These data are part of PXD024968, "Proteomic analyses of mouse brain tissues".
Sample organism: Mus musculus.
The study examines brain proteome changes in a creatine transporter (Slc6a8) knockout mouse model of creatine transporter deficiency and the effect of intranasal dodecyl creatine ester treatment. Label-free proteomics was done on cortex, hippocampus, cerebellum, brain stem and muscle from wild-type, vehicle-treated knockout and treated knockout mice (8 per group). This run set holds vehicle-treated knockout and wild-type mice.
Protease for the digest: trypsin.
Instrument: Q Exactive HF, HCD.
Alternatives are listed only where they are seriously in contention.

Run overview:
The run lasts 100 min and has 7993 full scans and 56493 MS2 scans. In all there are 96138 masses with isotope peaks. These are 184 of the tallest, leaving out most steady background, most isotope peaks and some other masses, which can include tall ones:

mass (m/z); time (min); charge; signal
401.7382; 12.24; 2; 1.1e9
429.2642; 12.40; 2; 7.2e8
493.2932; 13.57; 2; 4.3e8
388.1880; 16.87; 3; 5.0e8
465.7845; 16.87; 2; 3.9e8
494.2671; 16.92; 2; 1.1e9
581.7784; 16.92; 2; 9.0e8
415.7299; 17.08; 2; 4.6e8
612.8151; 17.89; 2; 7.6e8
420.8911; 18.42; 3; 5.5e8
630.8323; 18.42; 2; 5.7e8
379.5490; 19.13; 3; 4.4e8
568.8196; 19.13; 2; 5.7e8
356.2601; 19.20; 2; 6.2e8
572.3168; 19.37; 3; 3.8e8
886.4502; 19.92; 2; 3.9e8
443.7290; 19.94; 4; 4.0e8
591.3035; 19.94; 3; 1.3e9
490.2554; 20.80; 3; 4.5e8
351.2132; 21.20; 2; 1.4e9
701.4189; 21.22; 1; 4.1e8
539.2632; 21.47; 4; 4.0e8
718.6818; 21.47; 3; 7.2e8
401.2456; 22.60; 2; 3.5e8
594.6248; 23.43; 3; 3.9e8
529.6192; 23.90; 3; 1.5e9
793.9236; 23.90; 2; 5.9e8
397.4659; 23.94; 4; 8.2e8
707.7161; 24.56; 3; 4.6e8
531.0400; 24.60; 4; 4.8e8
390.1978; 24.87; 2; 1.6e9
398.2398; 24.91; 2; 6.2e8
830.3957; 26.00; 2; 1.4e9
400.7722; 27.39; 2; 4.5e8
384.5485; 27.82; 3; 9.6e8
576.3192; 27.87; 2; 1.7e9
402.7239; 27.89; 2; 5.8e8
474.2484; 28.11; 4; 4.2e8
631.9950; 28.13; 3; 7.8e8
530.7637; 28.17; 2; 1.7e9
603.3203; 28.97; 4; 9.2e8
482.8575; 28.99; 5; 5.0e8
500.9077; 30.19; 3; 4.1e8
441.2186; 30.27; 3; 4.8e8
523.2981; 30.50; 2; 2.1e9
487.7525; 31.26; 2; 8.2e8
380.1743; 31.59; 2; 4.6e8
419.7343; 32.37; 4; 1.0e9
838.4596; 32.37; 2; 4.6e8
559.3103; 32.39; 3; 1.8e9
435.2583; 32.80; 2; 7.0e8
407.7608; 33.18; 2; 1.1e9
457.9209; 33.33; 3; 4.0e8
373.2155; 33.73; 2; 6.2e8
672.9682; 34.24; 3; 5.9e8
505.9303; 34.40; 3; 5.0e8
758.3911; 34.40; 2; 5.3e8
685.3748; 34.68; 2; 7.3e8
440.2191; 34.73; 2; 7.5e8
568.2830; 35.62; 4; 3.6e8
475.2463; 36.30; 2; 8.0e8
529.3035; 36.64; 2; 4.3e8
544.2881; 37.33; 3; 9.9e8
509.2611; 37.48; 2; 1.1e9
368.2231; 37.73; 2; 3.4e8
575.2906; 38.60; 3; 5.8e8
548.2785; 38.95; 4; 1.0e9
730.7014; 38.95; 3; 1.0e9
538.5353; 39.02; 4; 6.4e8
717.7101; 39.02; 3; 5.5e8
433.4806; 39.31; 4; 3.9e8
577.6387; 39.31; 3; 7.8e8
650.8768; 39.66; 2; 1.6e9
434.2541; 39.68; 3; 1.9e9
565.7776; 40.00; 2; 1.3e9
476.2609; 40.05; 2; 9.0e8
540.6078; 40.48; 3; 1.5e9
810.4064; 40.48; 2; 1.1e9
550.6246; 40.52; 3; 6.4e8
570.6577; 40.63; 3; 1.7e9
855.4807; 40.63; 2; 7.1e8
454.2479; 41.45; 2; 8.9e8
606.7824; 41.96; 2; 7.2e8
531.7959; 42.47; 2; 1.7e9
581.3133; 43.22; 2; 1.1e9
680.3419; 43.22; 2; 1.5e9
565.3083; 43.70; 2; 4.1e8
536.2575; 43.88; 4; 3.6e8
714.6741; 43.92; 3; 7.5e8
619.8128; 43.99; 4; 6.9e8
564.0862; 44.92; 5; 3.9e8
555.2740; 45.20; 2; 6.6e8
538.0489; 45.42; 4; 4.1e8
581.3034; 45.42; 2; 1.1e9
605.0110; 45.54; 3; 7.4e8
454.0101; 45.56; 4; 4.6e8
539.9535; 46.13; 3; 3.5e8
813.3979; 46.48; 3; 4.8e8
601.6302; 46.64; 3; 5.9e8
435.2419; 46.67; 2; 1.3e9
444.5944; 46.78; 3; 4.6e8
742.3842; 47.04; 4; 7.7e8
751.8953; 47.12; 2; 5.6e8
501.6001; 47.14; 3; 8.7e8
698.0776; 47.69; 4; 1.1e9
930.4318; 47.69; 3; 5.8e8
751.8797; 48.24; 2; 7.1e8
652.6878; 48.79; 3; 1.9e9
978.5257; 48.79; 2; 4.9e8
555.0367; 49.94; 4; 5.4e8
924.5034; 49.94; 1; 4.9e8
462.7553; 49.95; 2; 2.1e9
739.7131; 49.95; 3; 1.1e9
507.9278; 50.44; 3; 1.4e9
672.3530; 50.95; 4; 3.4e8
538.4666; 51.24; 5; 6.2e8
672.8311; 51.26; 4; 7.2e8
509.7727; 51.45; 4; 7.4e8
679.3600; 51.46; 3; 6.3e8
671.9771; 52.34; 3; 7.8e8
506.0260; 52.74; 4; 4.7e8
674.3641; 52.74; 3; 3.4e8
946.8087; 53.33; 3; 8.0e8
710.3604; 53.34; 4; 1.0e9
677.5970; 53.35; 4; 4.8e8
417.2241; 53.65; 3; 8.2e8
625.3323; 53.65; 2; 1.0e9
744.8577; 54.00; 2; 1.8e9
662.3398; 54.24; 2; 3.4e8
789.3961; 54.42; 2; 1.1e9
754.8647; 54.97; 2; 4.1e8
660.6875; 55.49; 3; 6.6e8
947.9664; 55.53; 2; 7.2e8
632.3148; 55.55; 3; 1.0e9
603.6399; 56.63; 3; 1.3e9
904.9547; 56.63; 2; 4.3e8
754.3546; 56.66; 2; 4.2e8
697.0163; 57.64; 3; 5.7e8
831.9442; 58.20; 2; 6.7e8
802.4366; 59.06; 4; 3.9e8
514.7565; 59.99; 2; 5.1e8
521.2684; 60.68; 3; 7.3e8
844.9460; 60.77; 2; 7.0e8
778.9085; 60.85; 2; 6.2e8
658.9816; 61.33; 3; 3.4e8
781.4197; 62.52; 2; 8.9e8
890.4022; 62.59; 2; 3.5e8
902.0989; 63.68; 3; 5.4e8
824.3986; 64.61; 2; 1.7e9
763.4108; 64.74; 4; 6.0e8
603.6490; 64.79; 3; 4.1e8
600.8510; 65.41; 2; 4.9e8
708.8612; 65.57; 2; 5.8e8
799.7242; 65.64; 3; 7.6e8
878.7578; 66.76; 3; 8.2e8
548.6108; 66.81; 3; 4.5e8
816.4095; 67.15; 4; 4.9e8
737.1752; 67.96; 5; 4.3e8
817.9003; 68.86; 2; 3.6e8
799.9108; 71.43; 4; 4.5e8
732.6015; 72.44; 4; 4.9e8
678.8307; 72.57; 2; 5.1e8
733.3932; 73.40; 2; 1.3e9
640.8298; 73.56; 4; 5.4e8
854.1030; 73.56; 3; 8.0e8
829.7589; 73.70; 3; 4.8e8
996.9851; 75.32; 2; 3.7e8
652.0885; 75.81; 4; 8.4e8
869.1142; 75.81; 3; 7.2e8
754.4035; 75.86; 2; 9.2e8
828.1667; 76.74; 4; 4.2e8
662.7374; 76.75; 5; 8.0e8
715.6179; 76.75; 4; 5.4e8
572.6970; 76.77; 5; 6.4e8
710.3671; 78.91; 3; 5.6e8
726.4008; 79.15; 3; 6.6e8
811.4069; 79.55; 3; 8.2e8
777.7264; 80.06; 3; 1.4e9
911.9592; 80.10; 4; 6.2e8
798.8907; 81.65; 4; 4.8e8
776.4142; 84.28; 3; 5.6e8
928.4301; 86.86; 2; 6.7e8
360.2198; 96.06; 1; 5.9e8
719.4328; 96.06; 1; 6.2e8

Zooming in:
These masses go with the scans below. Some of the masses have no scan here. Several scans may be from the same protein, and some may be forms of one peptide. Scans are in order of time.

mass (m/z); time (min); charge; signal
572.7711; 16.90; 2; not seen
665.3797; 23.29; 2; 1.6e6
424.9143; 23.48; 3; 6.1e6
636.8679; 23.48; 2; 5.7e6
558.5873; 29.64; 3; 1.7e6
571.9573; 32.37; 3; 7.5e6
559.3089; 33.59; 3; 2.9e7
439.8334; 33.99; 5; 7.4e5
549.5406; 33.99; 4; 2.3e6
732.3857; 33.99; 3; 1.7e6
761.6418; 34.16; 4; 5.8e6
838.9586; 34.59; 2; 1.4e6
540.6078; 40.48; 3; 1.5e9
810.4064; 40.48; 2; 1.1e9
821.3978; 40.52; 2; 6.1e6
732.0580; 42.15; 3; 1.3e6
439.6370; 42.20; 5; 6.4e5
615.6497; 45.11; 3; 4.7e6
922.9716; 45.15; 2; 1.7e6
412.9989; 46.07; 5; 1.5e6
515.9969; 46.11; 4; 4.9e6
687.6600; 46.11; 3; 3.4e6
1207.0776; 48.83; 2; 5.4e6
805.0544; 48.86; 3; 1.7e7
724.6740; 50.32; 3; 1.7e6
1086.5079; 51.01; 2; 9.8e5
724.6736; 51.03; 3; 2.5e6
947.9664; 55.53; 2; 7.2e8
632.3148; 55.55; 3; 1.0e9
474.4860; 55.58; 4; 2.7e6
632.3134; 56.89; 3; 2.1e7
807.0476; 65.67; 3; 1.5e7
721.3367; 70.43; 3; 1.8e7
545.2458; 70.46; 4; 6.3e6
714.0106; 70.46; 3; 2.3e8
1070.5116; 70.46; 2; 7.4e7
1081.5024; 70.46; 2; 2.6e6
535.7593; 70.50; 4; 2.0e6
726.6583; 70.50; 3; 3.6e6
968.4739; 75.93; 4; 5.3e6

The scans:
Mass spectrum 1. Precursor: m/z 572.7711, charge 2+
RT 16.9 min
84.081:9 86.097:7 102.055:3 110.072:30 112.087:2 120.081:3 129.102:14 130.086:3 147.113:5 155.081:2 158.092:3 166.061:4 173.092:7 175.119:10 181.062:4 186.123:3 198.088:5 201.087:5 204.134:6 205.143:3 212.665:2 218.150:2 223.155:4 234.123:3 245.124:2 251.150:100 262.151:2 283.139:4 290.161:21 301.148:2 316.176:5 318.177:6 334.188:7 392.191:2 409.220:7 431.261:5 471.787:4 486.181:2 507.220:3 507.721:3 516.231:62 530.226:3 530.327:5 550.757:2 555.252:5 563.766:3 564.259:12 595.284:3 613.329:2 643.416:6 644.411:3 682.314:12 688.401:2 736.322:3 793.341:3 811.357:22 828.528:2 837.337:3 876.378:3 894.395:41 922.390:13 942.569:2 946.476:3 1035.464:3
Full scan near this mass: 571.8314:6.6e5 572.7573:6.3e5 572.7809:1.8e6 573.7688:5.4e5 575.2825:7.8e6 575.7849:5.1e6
Proposed peptide: LHT[Dehydrated]ESGEFSR, probability 0.90
Protein: Myosin-4 (Myh4, Q5SX39)
Marked peaks:
- 86.10: imm. L/I
- 102.06: imm. E
- 110.07: imm. H
- 112.09: imm. R-NH3
- 120.08: imm. F
- 158.09: y1-NH3
- 175.12: y1
- 223.16: a2
- 245.12: y2-NH3
- 251.15: b2
- 262.15: y2
- 316.18: b3-H2O
- 334.19: b3
- 392.19: y3-NH3
- 409.22: y3
- 507.72: y9-NH3 2+
- 516.23: y9 2+
- 563.77: p-H2O 2+
- 564.26: p-NH3 2+
- 595.28: y5
- 682.31: y6
- 736.32: b7
- 793.34: y7-H2O
- 811.36: y7
- 876.38: y8-H2O
- 894.40: y8

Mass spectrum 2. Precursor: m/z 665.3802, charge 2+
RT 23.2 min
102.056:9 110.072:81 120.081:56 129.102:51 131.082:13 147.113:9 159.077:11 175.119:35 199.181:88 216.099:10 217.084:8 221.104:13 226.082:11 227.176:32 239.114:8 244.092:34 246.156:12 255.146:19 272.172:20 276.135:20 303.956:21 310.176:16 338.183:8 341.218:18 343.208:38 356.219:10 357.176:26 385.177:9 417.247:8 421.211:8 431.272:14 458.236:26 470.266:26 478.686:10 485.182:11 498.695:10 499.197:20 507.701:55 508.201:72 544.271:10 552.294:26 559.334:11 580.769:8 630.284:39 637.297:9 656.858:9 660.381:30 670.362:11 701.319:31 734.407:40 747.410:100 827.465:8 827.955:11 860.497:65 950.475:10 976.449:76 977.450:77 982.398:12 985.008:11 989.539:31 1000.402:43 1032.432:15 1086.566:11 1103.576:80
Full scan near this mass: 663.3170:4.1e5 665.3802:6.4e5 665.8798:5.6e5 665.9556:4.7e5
Proposed peptide: LINELSTQK[Carbamidomethyl]AR, probability 0.90
Protein: Myosin-4 (Myh4, Q5SX39)
Marked peaks:
- 102.06: imm. E
- 175.12: y1
- 199.18: a2
- 227.18: b2
- 246.16: y2
- 341.22: b3
- 357.18: internal-INE
- 431.27: y3
- 470.27: b4
- 552.29: y9 2+
- 559.33: y4
- 660.38: y5
- 747.41: y6
- 860.50: y7
- 989.54: y8
- 1103.58: y9

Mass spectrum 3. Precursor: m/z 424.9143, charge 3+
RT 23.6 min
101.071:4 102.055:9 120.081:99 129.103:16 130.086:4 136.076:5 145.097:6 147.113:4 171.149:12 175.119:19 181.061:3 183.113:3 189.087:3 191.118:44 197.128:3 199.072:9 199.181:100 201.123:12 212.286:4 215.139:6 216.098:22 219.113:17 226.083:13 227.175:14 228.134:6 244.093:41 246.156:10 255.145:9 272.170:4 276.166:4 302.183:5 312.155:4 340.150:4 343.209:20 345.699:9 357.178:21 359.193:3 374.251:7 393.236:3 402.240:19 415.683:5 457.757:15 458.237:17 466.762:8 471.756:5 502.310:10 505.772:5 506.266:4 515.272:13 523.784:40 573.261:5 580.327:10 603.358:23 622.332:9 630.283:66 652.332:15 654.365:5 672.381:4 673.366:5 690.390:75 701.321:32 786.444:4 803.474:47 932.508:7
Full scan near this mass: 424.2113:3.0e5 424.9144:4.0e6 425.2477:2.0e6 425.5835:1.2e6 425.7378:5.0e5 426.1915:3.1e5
Relative to scan 2, this peptide measures about 57.02 Da lighter. Recurring here: scan 2's b2, y1 and y2. Shifted by that mass: scan 2's y3 to 374.25, y4 to 502.31, y5 to 603.36, y6 to 690.39, y7 to 803.47.
Proposed peptide: LINELSTQKAR, probability 0.99
Protein: Myosin-4 (Myh4, Q5SX39)
Marked peaks:
- 101.07: imm. Q
- 102.06: imm. E
- 175.12: y1
- 183.11: internal-LS-H2O
- 189.09: internal-ST
- 199.18: a2
- 201.12: internal-LS
- 216.10: internal-NE-CO
- 226.08: internal-NE-H2O
- 227.18: b2
- 228.13: internal-IN
- 244.09: internal-NE
- 246.16: y2
- 302.18: y5 2+
- 345.70: y6 2+
- 357.18: internal-INE
- 374.25: y3
- 393.24: y7-H2O 2+
- 402.24: y7 2+
- 457.76: y8-H2O 2+
- 466.76: y8 2+
- 502.31: y4
- 515.27: y9-NH3 2+
- 523.78: y9 2+
- 580.33: y10 2+
- 603.36: y5
- 672.38: y6-H2O
- 673.37: y6-NH3
- 690.39: y6
- 786.44: y7-NH3
- 803.47: y7
- 932.51: y8

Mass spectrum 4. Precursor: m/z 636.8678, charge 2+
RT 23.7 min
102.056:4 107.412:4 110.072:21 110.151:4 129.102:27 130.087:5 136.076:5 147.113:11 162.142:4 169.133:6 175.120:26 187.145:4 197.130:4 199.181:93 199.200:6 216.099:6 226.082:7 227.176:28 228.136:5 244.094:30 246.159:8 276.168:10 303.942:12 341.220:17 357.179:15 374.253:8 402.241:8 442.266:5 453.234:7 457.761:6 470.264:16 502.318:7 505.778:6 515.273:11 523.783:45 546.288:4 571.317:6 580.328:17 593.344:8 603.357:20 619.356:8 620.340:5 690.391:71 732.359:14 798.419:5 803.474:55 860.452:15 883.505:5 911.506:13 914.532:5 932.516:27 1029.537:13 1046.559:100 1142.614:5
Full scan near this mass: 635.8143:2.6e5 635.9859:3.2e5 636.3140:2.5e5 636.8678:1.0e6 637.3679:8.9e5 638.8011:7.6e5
The same neutral mass as scan 3, at another charge and at about the same time. Recurring here: scan 3's y4, y5, y6, y7, y7 2+, y8, y9 2+ and y10 2+.
Proposed peptide: LINELSTQKAR, probability 0.99
Protein: Myosin-4 (Myh4, Q5SX39)
Marked peaks:
- 102.06: imm. E
- 175.12: y1
- 199.18: a2
- 216.10: internal-NE-CO
- 226.08: internal-NE-H2O
- 227.18: b2
- 228.14: internal-IN
- 244.09: internal-NE
- 246.16: y2
- 341.22: b3
- 357.18: internal-INE
- 374.25: y3
- 402.24: y7 2+
- 442.27: a4
- 453.23: b4-NH3
- 457.76: y8-H2O 2+
- 470.26: b4
- 502.32: y4
- 505.78: b9-NH3 2+
- 515.27: y9-NH3 2+
- 523.78: y9 2+
- 571.32: y10-H2O 2+
- 580.33: y10 2+
- 603.36: y5
- 690.39: y6
- 803.47: y7
- 932.52: y8
- 1029.54: y9-NH3
- 1046.56: y9
- 1142.61: y10-NH3

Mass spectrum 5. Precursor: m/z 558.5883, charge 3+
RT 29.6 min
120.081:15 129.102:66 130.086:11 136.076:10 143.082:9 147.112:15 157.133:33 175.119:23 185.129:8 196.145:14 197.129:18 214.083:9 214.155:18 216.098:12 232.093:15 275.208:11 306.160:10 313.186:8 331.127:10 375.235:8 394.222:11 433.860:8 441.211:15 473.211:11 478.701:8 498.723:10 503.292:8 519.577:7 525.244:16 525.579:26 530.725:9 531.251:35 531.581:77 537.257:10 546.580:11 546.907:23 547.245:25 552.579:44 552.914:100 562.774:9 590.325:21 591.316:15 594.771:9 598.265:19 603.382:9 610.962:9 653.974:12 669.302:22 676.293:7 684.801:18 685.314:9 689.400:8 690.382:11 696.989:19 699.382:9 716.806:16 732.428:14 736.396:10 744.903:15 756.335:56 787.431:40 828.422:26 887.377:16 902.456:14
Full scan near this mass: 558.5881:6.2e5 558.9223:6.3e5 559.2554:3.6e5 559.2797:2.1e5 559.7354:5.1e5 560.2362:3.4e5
Proposed peptide: QLDEKDAM[Oxidation]VSQLSR with a calcium ion in place of two protons (+37.947 Da); the site is not settled, probability 0.75 or something else, probability 0.25
Protein: Myosin-4 (Myh4, Q5SX39), if the peptide is right
Marked peaks:
- 175.12: y1
- 214.16: a2
- 375.24: y3
- 498.72: y9-CH4SO 2+
- 503.29: y4
- 530.73: y9 2+
- 537.26: p-CH4SO 3+
- 552.58: p-H2O 3+
- 552.91: p-NH3 3+
- 562.77: y10-CH4SO 2+
- 590.33: y5
- 594.77: y10 2+
- 689.40: y6
- 716.81: y12 2+

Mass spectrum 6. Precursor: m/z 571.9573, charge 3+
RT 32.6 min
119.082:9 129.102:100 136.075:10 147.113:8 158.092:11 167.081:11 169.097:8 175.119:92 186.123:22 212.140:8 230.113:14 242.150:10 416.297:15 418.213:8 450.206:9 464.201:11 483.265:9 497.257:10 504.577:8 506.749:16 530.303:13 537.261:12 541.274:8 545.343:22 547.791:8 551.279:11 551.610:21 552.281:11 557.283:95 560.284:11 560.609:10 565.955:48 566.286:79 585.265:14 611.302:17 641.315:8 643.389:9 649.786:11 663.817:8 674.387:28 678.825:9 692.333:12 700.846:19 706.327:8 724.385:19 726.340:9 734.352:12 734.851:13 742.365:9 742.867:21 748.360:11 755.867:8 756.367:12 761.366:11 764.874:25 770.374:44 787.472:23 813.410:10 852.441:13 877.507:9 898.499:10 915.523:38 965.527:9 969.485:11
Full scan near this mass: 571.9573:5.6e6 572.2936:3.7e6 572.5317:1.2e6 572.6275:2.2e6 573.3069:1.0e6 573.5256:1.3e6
Proposed peptide: no reliable match

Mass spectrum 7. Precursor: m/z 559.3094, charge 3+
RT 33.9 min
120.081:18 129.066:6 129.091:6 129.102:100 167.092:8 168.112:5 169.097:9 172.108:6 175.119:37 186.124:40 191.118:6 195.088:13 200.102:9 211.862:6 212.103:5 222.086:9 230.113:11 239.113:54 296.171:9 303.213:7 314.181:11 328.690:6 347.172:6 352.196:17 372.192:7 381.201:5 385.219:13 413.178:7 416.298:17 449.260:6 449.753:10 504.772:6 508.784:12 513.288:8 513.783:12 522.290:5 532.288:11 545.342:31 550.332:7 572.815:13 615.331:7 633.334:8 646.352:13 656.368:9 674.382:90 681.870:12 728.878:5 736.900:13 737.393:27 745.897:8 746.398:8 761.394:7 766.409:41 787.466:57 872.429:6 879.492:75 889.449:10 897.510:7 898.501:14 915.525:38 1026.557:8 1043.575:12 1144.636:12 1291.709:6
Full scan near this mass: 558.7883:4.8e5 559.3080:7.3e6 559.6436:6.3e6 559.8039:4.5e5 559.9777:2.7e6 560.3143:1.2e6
Proposed peptide: GKQAFTQQIEELKR, probability 0.99
Protein: Myosin-4 (Myh4, Q5SX39) (or a close relative)
Marked peaks:
- 120.08: imm. F
- 168.11: b2-H2O
- 169.10: b2-NH3
- 172.11: internal-QA-CO
- 175.12: y1
- 186.12: b2
- 200.10: internal-QA
- 212.10: internal-TQ-H2O
- 230.11: internal-TQ
- 296.17: b3-H2O
- 303.21: y2
- 314.18: b3
- 328.69: y5-H2O 2+
- 347.17: internal-QAF
- 372.19: b7-H2O 2+
- 381.20: b7 2+
- 385.22: b4
- 416.30: y3
- 449.26: y7-H2O 2+
- 449.75: y7-NH3 2+
- 513.29: y8-H2O 2+
- 513.78: y8-NH3 2+
- 522.29: y8 2+
- 532.29: b5
- 545.34: y4
- 572.82: y9 2+
- 615.33: b6-H2O
- 633.33: b6
- 646.35: y10 2+
- 656.37: y5-H2O
- 674.38: y5
- 681.87: y11 2+
- 736.90: y12-H2O 2+
- 737.39: y12-NH3 2+
- 745.90: y12 2+
- 746.40: y12 2+ isotope
- 761.39: b7
- 787.47: y6
- 872.43: b8-NH3
- 889.45: b8
- 897.51: y7-H2O
- 898.50: y7-NH3
- 915.53: y7
- 1026.56: y8-NH3
- 1043.58: y8
- 1144.64: y9
- 1291.71: y10

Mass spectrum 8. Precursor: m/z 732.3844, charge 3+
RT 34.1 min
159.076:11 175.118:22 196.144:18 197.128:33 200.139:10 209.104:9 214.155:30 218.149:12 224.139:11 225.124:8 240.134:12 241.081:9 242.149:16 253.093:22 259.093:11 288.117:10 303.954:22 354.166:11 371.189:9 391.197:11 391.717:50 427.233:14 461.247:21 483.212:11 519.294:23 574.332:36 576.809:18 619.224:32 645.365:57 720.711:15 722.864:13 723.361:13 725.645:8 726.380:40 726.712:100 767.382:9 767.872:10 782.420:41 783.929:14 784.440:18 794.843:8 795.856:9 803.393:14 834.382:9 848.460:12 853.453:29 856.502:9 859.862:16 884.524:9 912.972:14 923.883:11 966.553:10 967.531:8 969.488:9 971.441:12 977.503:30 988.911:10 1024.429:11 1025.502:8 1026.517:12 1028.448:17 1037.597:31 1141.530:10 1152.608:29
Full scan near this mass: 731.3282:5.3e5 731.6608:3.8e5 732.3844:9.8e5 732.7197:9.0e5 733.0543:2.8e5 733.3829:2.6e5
Proposed peptide: QLEEESKAKN[Deamidated]ALAHALQSAR, probability 0.99
Protein: Myosin-4 (Myh4, Q5SX39)
Marked peaks:
- 159.08: internal-SA
- 175.12: y1
- 200.14: internal-KA
- 209.10: internal-AH
- 214.16: a2
- 224.14: b2-H2O
- 225.12: b2-NH3
- 241.08: internal-EE-H2O
- 242.15: b2
- 259.09: internal-EE
- 354.17: b3-NH3
- 371.19: b3
- 391.72: y7 2+
- 427.23: y8 2+
- 461.25: y4
- 483.21: b4-NH3
- 519.29: y10 2+
- 574.33: y5
- 576.81: y11 2+
- 645.37: y6
- 726.38: p-H2O 3+
- 726.71: p-NH3 3+
- 767.38: b14-NH3 2+
- 782.42: y7
- 783.93: y15 2+
- 848.46: y16 2+
- 853.45: y8
- 912.97: y17 2+
- 966.55: y9
- 977.50: y18 2+
- 1026.52: b9-NH3
- 1037.60: y10
- 1141.53: b10-NH3
- 1152.61: y11

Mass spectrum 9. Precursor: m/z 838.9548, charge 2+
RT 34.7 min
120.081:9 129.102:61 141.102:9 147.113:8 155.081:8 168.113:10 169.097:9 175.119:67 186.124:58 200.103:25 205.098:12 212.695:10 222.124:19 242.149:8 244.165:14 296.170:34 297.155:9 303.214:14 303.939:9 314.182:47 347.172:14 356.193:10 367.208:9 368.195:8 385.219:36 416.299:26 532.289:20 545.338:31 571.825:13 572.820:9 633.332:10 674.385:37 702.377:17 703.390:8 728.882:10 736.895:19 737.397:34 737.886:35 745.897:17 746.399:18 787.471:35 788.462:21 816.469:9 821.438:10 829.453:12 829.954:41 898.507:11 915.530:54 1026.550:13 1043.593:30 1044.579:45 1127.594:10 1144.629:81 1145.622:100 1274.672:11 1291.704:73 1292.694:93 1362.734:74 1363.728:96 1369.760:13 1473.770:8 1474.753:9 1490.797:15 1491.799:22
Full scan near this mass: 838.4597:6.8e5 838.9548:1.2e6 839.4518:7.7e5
Proposed peptide: GKQAFTQQIEELKR selected as M+1, probability 0.80 or GKQAFTQ[Deamidated]QIEELKR, probability 0.05
Protein: Myosin-4 (Myh4, Q5SX39) (or a close relative)
Marked peaks (first sequence):
- 120.08: imm. F
- 168.11: b2-H2O
- 169.10: b2-NH3
- 175.12: y1
- 186.12: b2
- 200.10: internal-QA
- 242.15: internal-QI
- 296.17: b3-H2O
- 297.16: b3-NH3
- 303.21: y2
- 314.18: b3
- 347.17: internal-QAF
- 367.21: b4-H2O
- 368.20: b4-NH3
- 385.22: b4
- 416.30: y3
- 532.29: b5
- 545.34: y4
- 572.82: y9 2+
- 633.33: b6
- 674.39: y5
- 736.90: y12-H2O 2+
- 737.40: y12-NH3 2+
- 745.90: y12 2+
- 746.40: y12 2+ isotope
- 787.47: y6
- 829.45: p-H2O 2+
- 829.95: p-NH3 2+
- 898.51: y7-NH3
- 915.53: y7
- 1026.55: y8-NH3
- 1043.59: y8
- 1127.59: y9-NH3
- 1144.63: y9
- 1274.67: y10-NH3
- 1291.70: y10
- 1362.73: y11
- 1363.73: y11 isotope
- 1473.77: y12-NH3
- 1490.80: y12
- 1491.80: y12 isotope

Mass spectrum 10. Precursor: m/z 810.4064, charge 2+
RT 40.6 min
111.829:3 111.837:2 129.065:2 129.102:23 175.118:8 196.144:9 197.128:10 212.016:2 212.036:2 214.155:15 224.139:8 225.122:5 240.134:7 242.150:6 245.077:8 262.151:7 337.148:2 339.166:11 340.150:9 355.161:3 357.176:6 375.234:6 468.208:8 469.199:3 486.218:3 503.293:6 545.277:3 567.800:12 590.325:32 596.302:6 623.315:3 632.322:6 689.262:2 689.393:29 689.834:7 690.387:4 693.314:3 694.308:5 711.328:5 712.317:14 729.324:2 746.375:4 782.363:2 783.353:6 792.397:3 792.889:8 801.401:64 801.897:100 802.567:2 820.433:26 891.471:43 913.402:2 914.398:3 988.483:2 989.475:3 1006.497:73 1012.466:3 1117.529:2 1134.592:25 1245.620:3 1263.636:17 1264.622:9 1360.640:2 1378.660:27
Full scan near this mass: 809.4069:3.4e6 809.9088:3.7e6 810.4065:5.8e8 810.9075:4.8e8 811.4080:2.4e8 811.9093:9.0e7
Proposed peptide: QLDEKDAMVSQLSR, probability 0.99
Protein: Myosin-4 (Myh4, Q5SX39)
Marked peaks:
- 175.12: y1
- 214.16: a2
- 224.14: b2-H2O
- 225.12: b2-NH3
- 242.15: b2
- 245.08: internal-DE
- 262.15: y2
- 339.17: b3-H2O
- 340.15: b3-NH3
- 357.18: b3
- 375.23: y3
- 468.21: b4-H2O
- 486.22: b4
- 503.29: y4
- 567.80: y10 2+
- 590.33: y5
- 596.30: b5-H2O
- 623.32: y11-H2O 2+
- 632.32: y11 2+
- 689.39: y6
- 689.83: y12 2+
- 711.33: b6-H2O
- 712.32: b6-NH3
- 746.38: y13 2+
- 782.36: b7-H2O
- 783.35: b7-NH3
- 801.40: p-H2O 2+
- 801.90: p-NH3 2+
- 820.43: y7
- 891.47: y8
- 913.40: b8-H2O
- 914.40: b8-NH3
- 988.48: y9-H2O
- 989.48: y9-NH3
- 1006.50: y9
- 1012.47: b9-H2O
- 1134.59: y10
- 1245.62: y11-H2O
- 1263.64: y11
- 1360.64: y12-H2O
- 1378.66: y12

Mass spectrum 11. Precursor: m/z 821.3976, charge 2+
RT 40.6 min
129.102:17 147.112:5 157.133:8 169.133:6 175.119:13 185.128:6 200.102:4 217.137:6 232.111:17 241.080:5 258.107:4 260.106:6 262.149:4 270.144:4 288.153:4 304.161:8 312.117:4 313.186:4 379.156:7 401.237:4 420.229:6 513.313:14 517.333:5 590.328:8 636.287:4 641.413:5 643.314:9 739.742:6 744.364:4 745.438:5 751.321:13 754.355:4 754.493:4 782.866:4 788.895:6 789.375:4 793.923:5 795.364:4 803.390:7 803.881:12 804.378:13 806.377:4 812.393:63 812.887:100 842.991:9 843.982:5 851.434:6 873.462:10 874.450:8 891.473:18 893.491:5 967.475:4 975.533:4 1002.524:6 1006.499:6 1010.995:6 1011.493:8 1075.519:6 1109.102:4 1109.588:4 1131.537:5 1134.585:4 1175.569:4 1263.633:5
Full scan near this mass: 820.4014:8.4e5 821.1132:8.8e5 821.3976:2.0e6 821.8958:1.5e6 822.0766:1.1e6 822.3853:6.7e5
Relative to scan 10, this peptide measures about 21.98 Da heavier. Shared peaks include scan 10's y1, y2, y5, y8, y9, y10 and y11. Moved by the same mass: scan 10's b3 to 379.16.
Proposed peptide: QLDEKDAMVSQLSR with a sodium ion in place of a proton (+21.982 Da); the site is not settled, probability 0.90
Protein: Myosin-4 (Myh4, Q5SX39)
Marked peaks:
- 175.12: y1
- 262.15: y2
- 379.16: b3
- 590.33: y5
- 636.29: b5
- 751.32: b6
- 812.39: p-H2O 2+
- 812.89: p-NH3 2+
- 873.46: y8-H2O
- 874.45: y8-NH3
- 891.47: y8
- 1006.50: y9
- 1134.59: y10
- 1263.63: y11

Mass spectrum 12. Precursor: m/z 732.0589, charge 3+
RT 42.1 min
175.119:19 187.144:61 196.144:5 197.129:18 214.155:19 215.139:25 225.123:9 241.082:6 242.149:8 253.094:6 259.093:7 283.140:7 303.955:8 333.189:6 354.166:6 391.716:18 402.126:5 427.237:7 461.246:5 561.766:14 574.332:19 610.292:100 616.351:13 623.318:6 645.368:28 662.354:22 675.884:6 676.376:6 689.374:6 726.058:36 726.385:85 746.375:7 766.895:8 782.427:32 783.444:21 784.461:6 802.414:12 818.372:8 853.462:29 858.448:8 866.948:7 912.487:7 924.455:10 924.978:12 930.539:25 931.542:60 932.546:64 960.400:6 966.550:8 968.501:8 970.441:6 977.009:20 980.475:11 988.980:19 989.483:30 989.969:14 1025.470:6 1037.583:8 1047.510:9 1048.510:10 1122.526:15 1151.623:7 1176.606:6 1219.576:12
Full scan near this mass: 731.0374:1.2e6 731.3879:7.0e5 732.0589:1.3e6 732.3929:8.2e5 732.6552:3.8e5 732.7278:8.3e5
Against scan 8, this peptide measures about 0.98 Da lighter. The peaks in common include scan 8's y5, y6, y7, y7 2+, y8, y8 2+, y9 and y10. Moved by the same mass, divided by the ion's charge: scan 8's y11 to 1151.62, y15 2+ to 783.44, y17 2+ to 912.49, y18 2+ to 977.01.
Proposed peptide: QLEEESKAKNALAHALQSAR, probability 0.99
Protein: Myosin-4 (Myh4, Q5SX39)
Marked peaks:
- 175.12: y1
- 214.16: a2
- 225.12: b2-NH3
- 241.08: internal-EE-H2O
- 242.15: b2
- 259.09: internal-EE
- 333.19: y3
- 354.17: b3-NH3
- 391.72: y7 2+
- 427.24: y8 2+
- 461.25: y4
- 574.33: y5
- 645.37: y6
- 662.35: b12-H2O 2+
- 675.88: y13 2+
- 689.37: y19 3+
- 726.06: p-H2O 3+
- 726.39: p-NH3 3+
- 766.90: b14-NH3 2+
- 782.43: y7
- 783.44: y15 2+
- 802.41: b15-NH3 2+
- 853.46: y8
- 858.45: b16-H2O 2+
- 912.49: y17 2+
- 966.55: y9
- 968.50: y18-NH3 2+
- 977.01: y18 2+
- 1037.58: y10
- 1151.62: y11

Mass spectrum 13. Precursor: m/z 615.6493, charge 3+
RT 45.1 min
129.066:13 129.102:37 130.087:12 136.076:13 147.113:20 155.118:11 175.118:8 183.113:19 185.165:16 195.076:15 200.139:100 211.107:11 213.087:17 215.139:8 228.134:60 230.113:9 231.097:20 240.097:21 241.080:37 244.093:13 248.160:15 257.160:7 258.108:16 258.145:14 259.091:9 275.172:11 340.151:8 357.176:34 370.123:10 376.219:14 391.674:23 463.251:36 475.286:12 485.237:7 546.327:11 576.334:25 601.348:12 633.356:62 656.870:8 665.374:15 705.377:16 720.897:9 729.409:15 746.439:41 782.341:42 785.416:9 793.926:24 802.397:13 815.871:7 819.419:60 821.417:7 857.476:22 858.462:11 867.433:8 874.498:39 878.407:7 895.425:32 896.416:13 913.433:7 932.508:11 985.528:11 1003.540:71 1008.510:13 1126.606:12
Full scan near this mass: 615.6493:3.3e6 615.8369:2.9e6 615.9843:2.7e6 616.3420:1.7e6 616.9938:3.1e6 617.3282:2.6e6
Proposed peptide: EEEQQRLINELSTQK, probability 0.99
Protein: Myosin-4 (Myh4, Q5SX39)
Marked peaks:
- 129.10: y1-H2O
- 130.09: y1-NH3
- 147.11: y1
- 200.14: internal-IN-CO
- 228.13: internal-IN
- 230.11: internal-TQ
- 231.10: a2
- 240.10: internal-EQ-H2O
- 241.08: b2-H2O
- 244.09: internal-NE
- 257.16: y2-H2O
- 258.11: internal-EQ
- 258.15: y2-NH3
- 259.09: b2
- 275.17: y2
- 357.18: internal-INE
- 370.12: b3-H2O
- 376.22: y3
- 391.67: b6-H2O 2+
- 463.25: y4
- 576.33: y5
- 601.35: y10 2+
- 656.87: y11-NH3 2+
- 665.37: y11 2+
- 705.38: y6
- 720.90: y12-NH3 2+
- 729.41: y12 2+
- 782.34: b6-H2O
- 785.42: y13-NH3 2+
- 793.93: y13 2+
- 802.40: y7-NH3
- 819.42: y7
- 895.43: b7-H2O
- 896.42: b7-NH3
- 913.43: b7
- 932.51: y8
- 1008.51: b8-H2O

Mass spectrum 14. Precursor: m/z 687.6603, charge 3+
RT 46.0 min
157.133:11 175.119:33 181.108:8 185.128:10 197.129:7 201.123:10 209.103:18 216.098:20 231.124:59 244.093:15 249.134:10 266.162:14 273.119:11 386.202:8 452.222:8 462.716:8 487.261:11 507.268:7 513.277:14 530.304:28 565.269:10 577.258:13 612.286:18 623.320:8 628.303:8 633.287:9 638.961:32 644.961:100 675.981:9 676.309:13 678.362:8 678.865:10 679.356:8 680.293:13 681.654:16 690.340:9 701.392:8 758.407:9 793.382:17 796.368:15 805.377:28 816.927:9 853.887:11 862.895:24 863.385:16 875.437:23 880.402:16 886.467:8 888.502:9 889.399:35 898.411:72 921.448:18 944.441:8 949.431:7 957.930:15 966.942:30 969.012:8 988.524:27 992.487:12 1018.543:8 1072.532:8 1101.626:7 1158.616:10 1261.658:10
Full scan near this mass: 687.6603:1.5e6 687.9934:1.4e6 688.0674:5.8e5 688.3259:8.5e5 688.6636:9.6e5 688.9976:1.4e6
Proposed peptide: KHADSVAELGEQIDNLQR, carrying a calcium ion in place of two protons (+37.947 Da) at an undetermined site, probability 0.90
Protein: Myosin-4 (Myh4, Q5SX39) (or a close relative)
Marked peaks:
- 175.12: y1
- 249.13: b2-NH3
- 266.16: b2
- 452.22: b4
- 513.28: y4-NH3
- 530.30: y4
- 612.29: y10 2+
- 628.30: y5-NH3
- 644.96: y17 3+
- 681.65: p-H2O 3+
- 758.41: y6
- 796.37: y14-H2O 2+
- 805.38: y14 2+
- 853.89: y15-H2O 2+
- 862.90: y15 2+
- 886.47: y7
- 889.40: y16-H2O 2+
- 898.41: y16 2+
- 957.93: y17-H2O 2+
- 966.94: y17 2+

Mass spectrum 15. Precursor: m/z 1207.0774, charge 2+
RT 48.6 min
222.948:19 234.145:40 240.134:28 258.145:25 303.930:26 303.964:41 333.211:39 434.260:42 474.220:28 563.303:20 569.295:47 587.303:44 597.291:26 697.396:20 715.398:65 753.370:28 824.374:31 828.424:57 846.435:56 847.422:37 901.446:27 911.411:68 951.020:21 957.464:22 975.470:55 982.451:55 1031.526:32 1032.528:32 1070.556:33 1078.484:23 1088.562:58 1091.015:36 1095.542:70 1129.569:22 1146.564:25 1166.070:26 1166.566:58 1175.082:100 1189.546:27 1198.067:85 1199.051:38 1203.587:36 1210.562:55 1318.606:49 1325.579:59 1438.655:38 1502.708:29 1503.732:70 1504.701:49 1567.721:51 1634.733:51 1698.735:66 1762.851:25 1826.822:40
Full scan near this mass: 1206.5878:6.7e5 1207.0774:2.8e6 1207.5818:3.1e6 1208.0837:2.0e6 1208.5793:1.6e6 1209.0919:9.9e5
Proposed peptide: EKSELKMEIDDLASNM[Oxidation]ETVSK, probability 0.99
Protein: Myosin-4 (Myh4, Q5SX39)
Marked peaks:
- 234.15: y2
- 240.13: b2-H2O
- 258.15: b2
- 333.21: y3
- 434.26: y4
- 474.22: b4
- 563.30: y5
- 569.30: b5-H2O
- 587.30: b5
- 697.40: b6-H2O
- 715.40: b6
- 824.37: y7
- 828.42: b7-H2O
- 846.44: b7
- 911.41: y8
- 957.46: b8-H2O
- 975.47: b8
- 982.45: y9
- 1070.56: b9-H2O
- 1088.56: b9
- 1095.54: y10
- 1146.56: y11-CH4SO
- 1175.08: p-CH4SO 2+
- 1198.07: p-H2O 2+
- 1203.59: b10
- 1210.56: y11
- 1318.61: b11
- 1325.58: y12
- 1438.66: y13
- 1567.72: y14
- 1698.74: y15
- 1762.85: y16-CH4SO
- 1826.82: y16

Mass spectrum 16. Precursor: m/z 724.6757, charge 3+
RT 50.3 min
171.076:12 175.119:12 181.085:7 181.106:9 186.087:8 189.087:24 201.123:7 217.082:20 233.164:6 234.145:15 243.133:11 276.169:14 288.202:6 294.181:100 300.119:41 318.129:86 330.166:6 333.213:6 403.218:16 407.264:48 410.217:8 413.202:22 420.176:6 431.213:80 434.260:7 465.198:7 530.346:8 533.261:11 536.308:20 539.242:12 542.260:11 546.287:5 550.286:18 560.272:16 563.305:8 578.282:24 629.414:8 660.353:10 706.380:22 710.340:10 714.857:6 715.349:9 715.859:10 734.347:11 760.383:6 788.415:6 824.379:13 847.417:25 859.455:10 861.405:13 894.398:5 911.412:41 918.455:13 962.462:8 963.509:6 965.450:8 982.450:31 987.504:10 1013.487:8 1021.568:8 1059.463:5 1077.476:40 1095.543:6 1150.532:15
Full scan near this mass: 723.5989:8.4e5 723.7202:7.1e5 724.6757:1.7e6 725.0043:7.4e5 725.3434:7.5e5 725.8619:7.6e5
Against scan 15, the neutral mass is about 241.13 Da lighter. Shared peaks include that scan's y2, y3, y4, y5, y7, y8, y9 and y10. Shifted by that mass: scan 15's b9 to 847.42 (b7 here), b11 to 1077.48 (b9 here).
Proposed peptide: SELKM[Oxidation]EIDDLASNM[Oxidation]ETVSK, probability 0.99
Protein: Myosin-4 (Myh4, Q5SX39)
Marked peaks:
- 189.09: a2
- 217.08: b2
- 234.15: y2
- 330.17: b3
- 333.21: y3
- 434.26: y4
- 539.24: b9 2+
- 563.31: y5
- 710.34: y6
- 760.38: y7-CH4SO
- 824.38: y7
- 847.42: b7
- 911.41: y8
- 918.46: y9-CH4SO
- 982.45: y9
- 1059.46: b9-H2O
- 1077.48: b9
- 1095.54: y10

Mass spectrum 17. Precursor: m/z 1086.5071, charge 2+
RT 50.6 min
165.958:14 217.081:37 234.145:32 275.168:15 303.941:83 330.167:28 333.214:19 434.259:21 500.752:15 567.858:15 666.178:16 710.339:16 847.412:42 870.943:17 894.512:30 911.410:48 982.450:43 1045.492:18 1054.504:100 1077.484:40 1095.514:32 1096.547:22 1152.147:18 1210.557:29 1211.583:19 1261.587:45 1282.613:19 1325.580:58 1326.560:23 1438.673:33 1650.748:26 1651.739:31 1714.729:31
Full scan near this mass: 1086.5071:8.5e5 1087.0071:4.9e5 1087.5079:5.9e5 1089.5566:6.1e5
Same neutral mass as scan 16, at another charge and at about the same time. Recurring here: that scan's b7, b9, y2, y3, y4, y6, y8 and y9.
Proposed peptide: SELKM[Oxidation]EIDDLASNM[Oxidation]ETVSK, probability 0.99
Protein: Myosin-4 (Myh4, Q5SX39)
Marked peaks:
- 217.08: b2
- 234.15: y2
- 330.17: b3
- 333.21: y3
- 434.26: y4
- 710.34: y6
- 847.41: b7
- 911.41: y8
- 982.45: y9
- 1054.50: p-CH4SO 2+
- 1077.48: b9
- 1095.51: y10
- 1210.56: y11
- 1261.59: b11
- 1325.58: y12
- 1438.67: y13
- 1650.75: y15-CH4SO
- 1651.74: y15-CH4SO isotope
- 1714.73: y15

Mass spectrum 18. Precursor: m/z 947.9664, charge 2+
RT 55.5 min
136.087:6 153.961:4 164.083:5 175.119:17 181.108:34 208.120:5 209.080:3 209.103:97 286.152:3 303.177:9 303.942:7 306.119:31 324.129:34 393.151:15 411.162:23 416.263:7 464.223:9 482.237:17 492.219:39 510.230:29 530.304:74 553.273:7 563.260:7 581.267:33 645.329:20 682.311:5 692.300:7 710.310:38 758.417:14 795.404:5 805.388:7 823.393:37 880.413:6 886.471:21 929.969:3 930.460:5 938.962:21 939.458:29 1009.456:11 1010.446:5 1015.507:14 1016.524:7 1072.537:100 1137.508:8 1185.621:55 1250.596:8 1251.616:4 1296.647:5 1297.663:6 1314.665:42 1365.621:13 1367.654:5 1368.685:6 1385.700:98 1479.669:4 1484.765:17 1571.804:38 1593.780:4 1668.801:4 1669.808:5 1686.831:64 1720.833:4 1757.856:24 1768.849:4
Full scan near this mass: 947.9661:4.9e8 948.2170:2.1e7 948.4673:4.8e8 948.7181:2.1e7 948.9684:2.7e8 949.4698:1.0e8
Relative to scan 14, the neutral mass is about 166.04 Da lighter. The peaks in common include that scan's y1, y4, y6 and y7.
Proposed peptide: HADSVAELGEQIDNLQR, probability 0.99
Protein: Myosin-4 (Myh4, Q5SX39) (or a close relative)
Marked peaks:
- 175.12: y1
- 181.11: a2
- 209.10: b2
- 286.15: y2-NH3
- 303.18: y2
- 306.12: b3-H2O
- 324.13: b3
- 393.15: b4-H2O
- 411.16: b4
- 416.26: y3
- 482.24: a5
- 492.22: b5-H2O
- 510.23: b5
- 530.30: y4
- 553.27: a6
- 563.26: b6-H2O
- 581.27: b6
- 645.33: y5
- 682.31: a7
- 692.30: b7-H2O
- 710.31: b7
- 758.42: y6
- 795.40: a8
- 805.39: b8-H2O
- 823.39: b8
- 880.41: b9
- 886.47: y7
- 938.96: p-H2O 2+
- 939.46: p-NH3 2+
- 1009.46: b10
- 1015.51: y8
- 1072.54: y9
- 1137.51: b11
- 1185.62: y10
- 1250.60: b12
- 1296.65: y11-H2O
- 1314.67: y11
- 1365.62: b13
- 1368.69: y12-NH3
- 1385.70: y12
- 1479.67: b14
- 1484.77: y13
- 1571.80: y14
- 1669.81: y15-NH3
- 1686.83: y15
- 1757.86: y16

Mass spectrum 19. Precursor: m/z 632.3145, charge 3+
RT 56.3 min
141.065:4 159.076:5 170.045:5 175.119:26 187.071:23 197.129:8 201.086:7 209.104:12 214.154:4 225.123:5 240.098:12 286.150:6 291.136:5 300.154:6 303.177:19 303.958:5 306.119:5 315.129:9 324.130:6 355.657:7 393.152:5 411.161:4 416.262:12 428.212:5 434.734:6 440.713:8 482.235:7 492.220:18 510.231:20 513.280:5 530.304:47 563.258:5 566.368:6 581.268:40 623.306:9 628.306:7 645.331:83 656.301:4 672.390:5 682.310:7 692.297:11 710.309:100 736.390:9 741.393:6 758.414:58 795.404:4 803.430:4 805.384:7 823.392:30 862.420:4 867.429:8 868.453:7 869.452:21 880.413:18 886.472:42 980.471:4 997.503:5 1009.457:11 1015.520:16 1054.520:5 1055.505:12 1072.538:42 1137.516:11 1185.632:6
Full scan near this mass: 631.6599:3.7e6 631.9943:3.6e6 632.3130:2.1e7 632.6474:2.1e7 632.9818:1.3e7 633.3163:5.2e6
The same neutral mass as scan 18, in a different charge state. Recurring here: scan 18's y2, y3, y4, y5, y6, y7, y8 and y9.
Proposed peptide: HADSVAELGEQIDNLQR, probability 0.99
Protein: Myosin-4 (Myh4, Q5SX39) (or a close relative)
Marked peaks:
- 159.08: internal-AD-CO
- 175.12: y1
- 187.07: internal-AD
- 201.09: internal-AE
- 209.10: b2
- 286.15: y2-NH3
- 291.14: b6 2+
- 300.15: internal-VAE
- 303.18: y2
- 306.12: b3-H2O
- 315.13: internal-GEQ
- 324.13: b3
- 355.66: b7 2+
- 393.15: b4-H2O
- 411.16: b4
- 416.26: y3
- 428.21: internal-LGEQ
- 434.73: y7-H2O 2+
- 440.71: b9 2+
- 482.24: a5
- 492.22: b5-H2O
- 510.23: b5
- 513.28: y4-NH3
- 530.30: y4
- 563.26: b6-H2O
- 581.27: b6
- 628.31: y5-NH3
- 645.33: y5
- 692.30: b7-H2O
- 710.31: b7
- 741.39: y6-NH3
- 758.41: y6
- 795.40: a8
- 805.38: b8-H2O
- 823.39: b8
- 869.45: y7-NH3
- 880.41: b9
- 886.47: y7
- 997.50: y8-H2O
- 1009.46: b10
- 1015.52: y8
- 1054.52: y9-H2O
- 1055.51: y9-NH3
- 1072.54: y9
- 1137.52: b11

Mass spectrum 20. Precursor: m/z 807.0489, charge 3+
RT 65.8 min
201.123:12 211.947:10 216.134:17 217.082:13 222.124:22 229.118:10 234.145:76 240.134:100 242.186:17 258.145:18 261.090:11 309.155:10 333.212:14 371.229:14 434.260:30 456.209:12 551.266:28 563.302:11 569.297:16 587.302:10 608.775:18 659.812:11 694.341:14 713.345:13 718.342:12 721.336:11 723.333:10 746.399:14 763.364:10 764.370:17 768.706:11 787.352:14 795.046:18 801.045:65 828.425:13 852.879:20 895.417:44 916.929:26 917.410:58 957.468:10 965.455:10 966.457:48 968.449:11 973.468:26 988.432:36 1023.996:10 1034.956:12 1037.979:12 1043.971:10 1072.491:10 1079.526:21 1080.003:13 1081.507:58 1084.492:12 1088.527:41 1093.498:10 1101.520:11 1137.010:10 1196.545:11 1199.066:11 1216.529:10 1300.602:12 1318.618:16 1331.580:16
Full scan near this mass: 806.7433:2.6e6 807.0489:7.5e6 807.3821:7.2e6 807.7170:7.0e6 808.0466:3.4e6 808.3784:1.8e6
Proposed peptide: unknown

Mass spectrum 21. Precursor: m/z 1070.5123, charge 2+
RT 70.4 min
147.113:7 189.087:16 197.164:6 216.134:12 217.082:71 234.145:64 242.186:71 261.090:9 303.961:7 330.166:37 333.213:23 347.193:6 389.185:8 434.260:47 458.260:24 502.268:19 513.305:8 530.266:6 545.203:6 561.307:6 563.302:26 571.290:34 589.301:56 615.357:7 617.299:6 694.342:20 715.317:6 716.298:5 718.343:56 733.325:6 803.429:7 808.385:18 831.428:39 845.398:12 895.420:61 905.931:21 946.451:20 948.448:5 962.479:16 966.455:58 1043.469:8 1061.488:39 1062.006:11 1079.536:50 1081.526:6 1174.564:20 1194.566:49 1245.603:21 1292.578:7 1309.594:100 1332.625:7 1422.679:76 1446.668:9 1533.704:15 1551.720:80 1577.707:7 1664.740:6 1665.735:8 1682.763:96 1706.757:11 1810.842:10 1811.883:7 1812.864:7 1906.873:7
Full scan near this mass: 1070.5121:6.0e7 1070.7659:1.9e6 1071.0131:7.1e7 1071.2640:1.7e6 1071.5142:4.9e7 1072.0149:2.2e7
Compared with scan 17, this peptide measures about 31.99 Da lighter. The peaks in common include scan 17's b2, b3, y2, y3 and y4. Moved by the same mass: that scan's y15 to 1682.76.
Proposed peptide: SELKMEIDDLASNMETVSK, probability 0.99
Protein: Myosin-4 (Myh4, Q5SX39)
Marked peaks:
- 147.11: y1
- 189.09: a2
- 216.13: y2-H2O
- 217.08: b2
- 234.15: y2
- 242.19: internal-LK
- 261.09: internal-ME
- 330.17: b3
- 333.21: y3
- 389.19: internal-KME
- 434.26: y4
- 458.26: b4
- 502.27: internal-ELKM
- 561.31: a5
- 563.30: y5
- 571.29: b5-H2O
- 589.30: b5
- 694.34: y6
- 718.34: b6
- 803.43: a7
- 808.39: y7
- 831.43: b7
- 895.42: y8
- 905.93: y16 2+
- 946.45: b8
- 948.45: y9-H2O
- 962.48: y17 2+
- 966.46: y9
- 1043.47: b9-H2O
- 1061.49: b9
- 1062.01: p-NH3 2+
- 1079.54: y10
- 1174.56: b10
- 1194.57: y11
- 1245.60: b11
- 1309.59: y12
- 1332.63: b12
- 1422.68: y13
- 1446.67: b13
- 1533.70: y14-H2O
- 1551.72: y14
- 1577.71: b14
- 1664.74: y15-H2O
- 1665.74: y15-NH3
- 1682.76: y15
- 1706.76: b15
- 1810.84: y16
- 1906.87: b17

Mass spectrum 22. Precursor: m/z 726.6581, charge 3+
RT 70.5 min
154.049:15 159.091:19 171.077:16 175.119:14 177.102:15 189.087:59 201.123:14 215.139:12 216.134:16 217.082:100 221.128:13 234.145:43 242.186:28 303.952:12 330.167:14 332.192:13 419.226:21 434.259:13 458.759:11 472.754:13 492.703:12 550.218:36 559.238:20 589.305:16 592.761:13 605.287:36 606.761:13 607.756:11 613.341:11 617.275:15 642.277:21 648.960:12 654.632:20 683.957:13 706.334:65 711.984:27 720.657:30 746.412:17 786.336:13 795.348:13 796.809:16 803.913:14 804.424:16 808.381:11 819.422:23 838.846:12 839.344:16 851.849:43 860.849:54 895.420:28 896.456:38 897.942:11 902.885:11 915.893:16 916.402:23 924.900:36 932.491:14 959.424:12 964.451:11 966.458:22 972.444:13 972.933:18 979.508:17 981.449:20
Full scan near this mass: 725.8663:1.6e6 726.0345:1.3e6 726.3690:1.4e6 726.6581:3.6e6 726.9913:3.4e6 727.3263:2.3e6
Against scan 21, the neutral mass is about 37.94 Da heavier. The peaks in common include that scan's b2, b3, b5, y2, y4, y7, y8 and y9. Shifted by that mass, divided by the ion's charge: that scan's y16 2+ to 924.90, y17 2+ to 981.45.
Proposed peptide: SELKMEIDDLASNMETVSK and a calcium ion in place of two protons (+37.947 Da), position not fixed by the fragments, probability 0.90
Protein: Myosin-4 (Myh4, Q5SX39)
Marked peaks:
- 189.09: a2
- 201.12: internal-TV
- 216.13: y2-H2O
- 217.08: b2
- 234.15: y2
- 242.19: internal-LK
- 330.17: b3
- 434.26: y4
- 550.22: b9 2+
- 589.31: b5
- 606.76: b10 2+
- 607.76: y11-H2O 2+
- 642.28: b11 2+
- 654.63: y17 3+
- 720.66: p-H2O 3+
- 786.34: y14-H2O 2+
- 795.35: y14 2+
- 808.38: y7
- 851.85: y15-H2O 2+
- 860.85: y15 2+
- 895.42: y8
- 915.89: y16-H2O 2+
- 916.40: y16-NH3 2+
- 924.90: y16 2+
- 966.46: y9
- 972.44: y17-H2O 2+
- 972.93: b17 2+
- 981.45: y17 2+

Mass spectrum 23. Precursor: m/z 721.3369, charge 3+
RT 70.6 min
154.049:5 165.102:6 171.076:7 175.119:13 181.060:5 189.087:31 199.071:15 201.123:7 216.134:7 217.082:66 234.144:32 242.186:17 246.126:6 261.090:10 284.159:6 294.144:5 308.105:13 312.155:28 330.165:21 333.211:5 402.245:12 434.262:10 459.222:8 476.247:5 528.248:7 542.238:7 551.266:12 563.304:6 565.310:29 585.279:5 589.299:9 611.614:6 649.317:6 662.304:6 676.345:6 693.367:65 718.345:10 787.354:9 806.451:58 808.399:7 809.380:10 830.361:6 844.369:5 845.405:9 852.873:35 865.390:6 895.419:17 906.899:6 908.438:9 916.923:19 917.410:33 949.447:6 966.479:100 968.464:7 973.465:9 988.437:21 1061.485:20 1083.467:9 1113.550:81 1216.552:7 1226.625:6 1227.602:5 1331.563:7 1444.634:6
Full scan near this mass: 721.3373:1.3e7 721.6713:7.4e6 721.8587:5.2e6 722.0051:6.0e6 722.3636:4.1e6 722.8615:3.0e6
Relative to scan 21, the neutral mass is about 21.98 Da heavier. Shared peaks include that scan's b2, b3, b5, b6, b9, y2, y3 and y4. Moved by the same mass: scan 21's y5 to 585.28, y7 to 830.36, y8 to 917.41, y9 to 988.44, y11 to 1216.55.
Proposed peptide: SELKMEIDDLASNMETVSK + a sodium ion in place of a proton (+21.982 Da) (site open), probability 0.90
Protein: Myosin-4 (Myh4, Q5SX39)
Marked peaks:
- 189.09: a2
- 199.07: b2-H2O
- 201.12: internal-TV
- 216.13: y2-H2O
- 217.08: b2
- 234.14: y2
- 242.19: internal-LK
- 261.09: internal-ME
- 312.16: b3-H2O
- 330.17: b3
- 333.21: y3
- 434.26: y4
- 551.27: y10 2+
- 585.28: y5
- 589.30: b5
- 611.61: y16 3+
- 718.35: b6
- 787.35: y14 2+
- 830.36: y7
- 844.37: y15-NH3 2+
- 852.87: y15 2+
- 906.90: b16-NH3 2+
- 916.92: y16 2+
- 917.41: y8
- 973.47: y17 2+
- 988.44: y9
- 1061.49: b9
- 1216.55: y11
- 1227.60: b11-H2O
- 1331.56: y12
- 1444.63: y13

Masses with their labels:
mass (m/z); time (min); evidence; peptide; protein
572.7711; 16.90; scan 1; LHT[Dehydrated]ESGEFSR; Myh4
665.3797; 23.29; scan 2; LINELSTQK[Carbamidomethyl]AR; Myh4
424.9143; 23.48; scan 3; LINELSTQKAR; Myh4
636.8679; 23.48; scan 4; LINELSTQKAR; Myh4
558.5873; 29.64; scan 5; QLDEKDAM[Oxidation]VSQLSR with a calcium ion in place of two protons (+37.947 Da); the site is not settled (uncertain); Myh4, if the peptide is right
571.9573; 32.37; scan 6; unassigned; -
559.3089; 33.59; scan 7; GKQAFTQQIEELKR; Myh4 (or a close relative)
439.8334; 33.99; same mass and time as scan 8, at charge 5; QLEEESKAKN[Deamidated]ALAHALQSAR; Myh4
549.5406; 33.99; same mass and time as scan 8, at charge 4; QLEEESKAKN[Deamidated]ALAHALQSAR; Myh4
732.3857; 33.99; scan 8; QLEEESKAKN[Deamidated]ALAHALQSAR; Myh4
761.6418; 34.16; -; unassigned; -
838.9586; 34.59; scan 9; GKQAFTQQIEELKR selected as M+1 (uncertain); Myh4 (or a close relative)
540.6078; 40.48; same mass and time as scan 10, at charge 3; QLDEKDAMVSQLSR; Myh4
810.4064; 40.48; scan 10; QLDEKDAMVSQLSR; Myh4
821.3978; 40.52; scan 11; QLDEKDAMVSQLSR and a sodium ion in place of a proton (+21.982 Da), position not fixed by the fragments; Myh4
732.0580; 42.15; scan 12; QLEEESKAKNALAHALQSAR; Myh4
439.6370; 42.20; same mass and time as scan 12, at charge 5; QLEEESKAKNALAHALQSAR; Myh4
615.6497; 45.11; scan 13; EEEQQRLINELSTQK; Myh4
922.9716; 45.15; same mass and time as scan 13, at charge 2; EEEQQRLINELSTQK; Myh4
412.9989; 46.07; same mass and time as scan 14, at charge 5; KHADSVAELGEQIDNLQR with a calcium ion in place of two protons (+37.947 Da); the site is not settled; Myh4 (or a close relative)
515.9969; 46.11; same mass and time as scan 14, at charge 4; KHADSVAELGEQIDNLQR with a calcium ion in place of two protons (+37.947 Da) (unlocalised); Myh4 (or a close relative)
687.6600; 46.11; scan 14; KHADSVAELGEQIDNLQR with a calcium ion in place of two protons (+37.947 Da); the site is not settled; Myh4 (or a close relative)
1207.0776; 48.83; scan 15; EKSELKMEIDDLASNM[Oxidation]ETVSK; Myh4
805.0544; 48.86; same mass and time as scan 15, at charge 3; EKSELKMEIDDLASNM[Oxidation]ETVSK; Myh4
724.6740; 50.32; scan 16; SELKM[Oxidation]EIDDLASNM[Oxidation]ETVSK; Myh4
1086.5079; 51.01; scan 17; SELKM[Oxidation]EIDDLASNM[Oxidation]ETVSK; Myh4
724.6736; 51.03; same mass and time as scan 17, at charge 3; SELKM[Oxidation]EIDDLASNM[Oxidation]ETVSK; Myh4
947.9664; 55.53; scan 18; HADSVAELGEQIDNLQR; Myh4 (or a close relative)
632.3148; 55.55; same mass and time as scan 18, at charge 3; HADSVAELGEQIDNLQR; Myh4 (or a close relative)
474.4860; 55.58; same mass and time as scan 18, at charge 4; HADSVAELGEQIDNLQR; Myh4 (or a close relative)
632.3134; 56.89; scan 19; HADSVAELGEQIDNLQR; Myh4 (or a close relative)
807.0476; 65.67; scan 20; unassigned; -
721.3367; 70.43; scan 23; SELKMEIDDLASNMETVSK with a sodium ion in place of a proton (+21.982 Da) (unlocalised); Myh4
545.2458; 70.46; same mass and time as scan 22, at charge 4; SELKMEIDDLASNMETVSK plus a calcium ion in place of two protons (+37.947 Da), site not determined; Myh4
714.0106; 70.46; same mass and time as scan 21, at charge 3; SELKMEIDDLASNMETVSK; Myh4
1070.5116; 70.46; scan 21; SELKMEIDDLASNMETVSK; Myh4
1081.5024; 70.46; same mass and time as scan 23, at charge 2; SELKMEIDDLASNMETVSK with a sodium ion in place of a proton (+21.982 Da); the site is not settled; Myh4
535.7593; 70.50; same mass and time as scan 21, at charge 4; SELKMEIDDLASNMETVSK; Myh4
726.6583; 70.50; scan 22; SELKMEIDDLASNMETVSK plus a calcium ion in place of two protons (+37.947 Da), site not determined; Myh4
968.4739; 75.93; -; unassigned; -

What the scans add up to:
- Scans 1, 2, 3, 4, 7, 8, 9, 10, 11, 12, 13, 14, 15, 16, 17, 18, 19, 21, 22 and 23: 10 peptides of Myosin-4 (Myh4, Q5SX39). These scans cover residues 1199-1216, 1224-1244 and 1267-1341 of its 1939 residues. 3 of the peptides could also come from a close relative. Scan 5 may belong here too.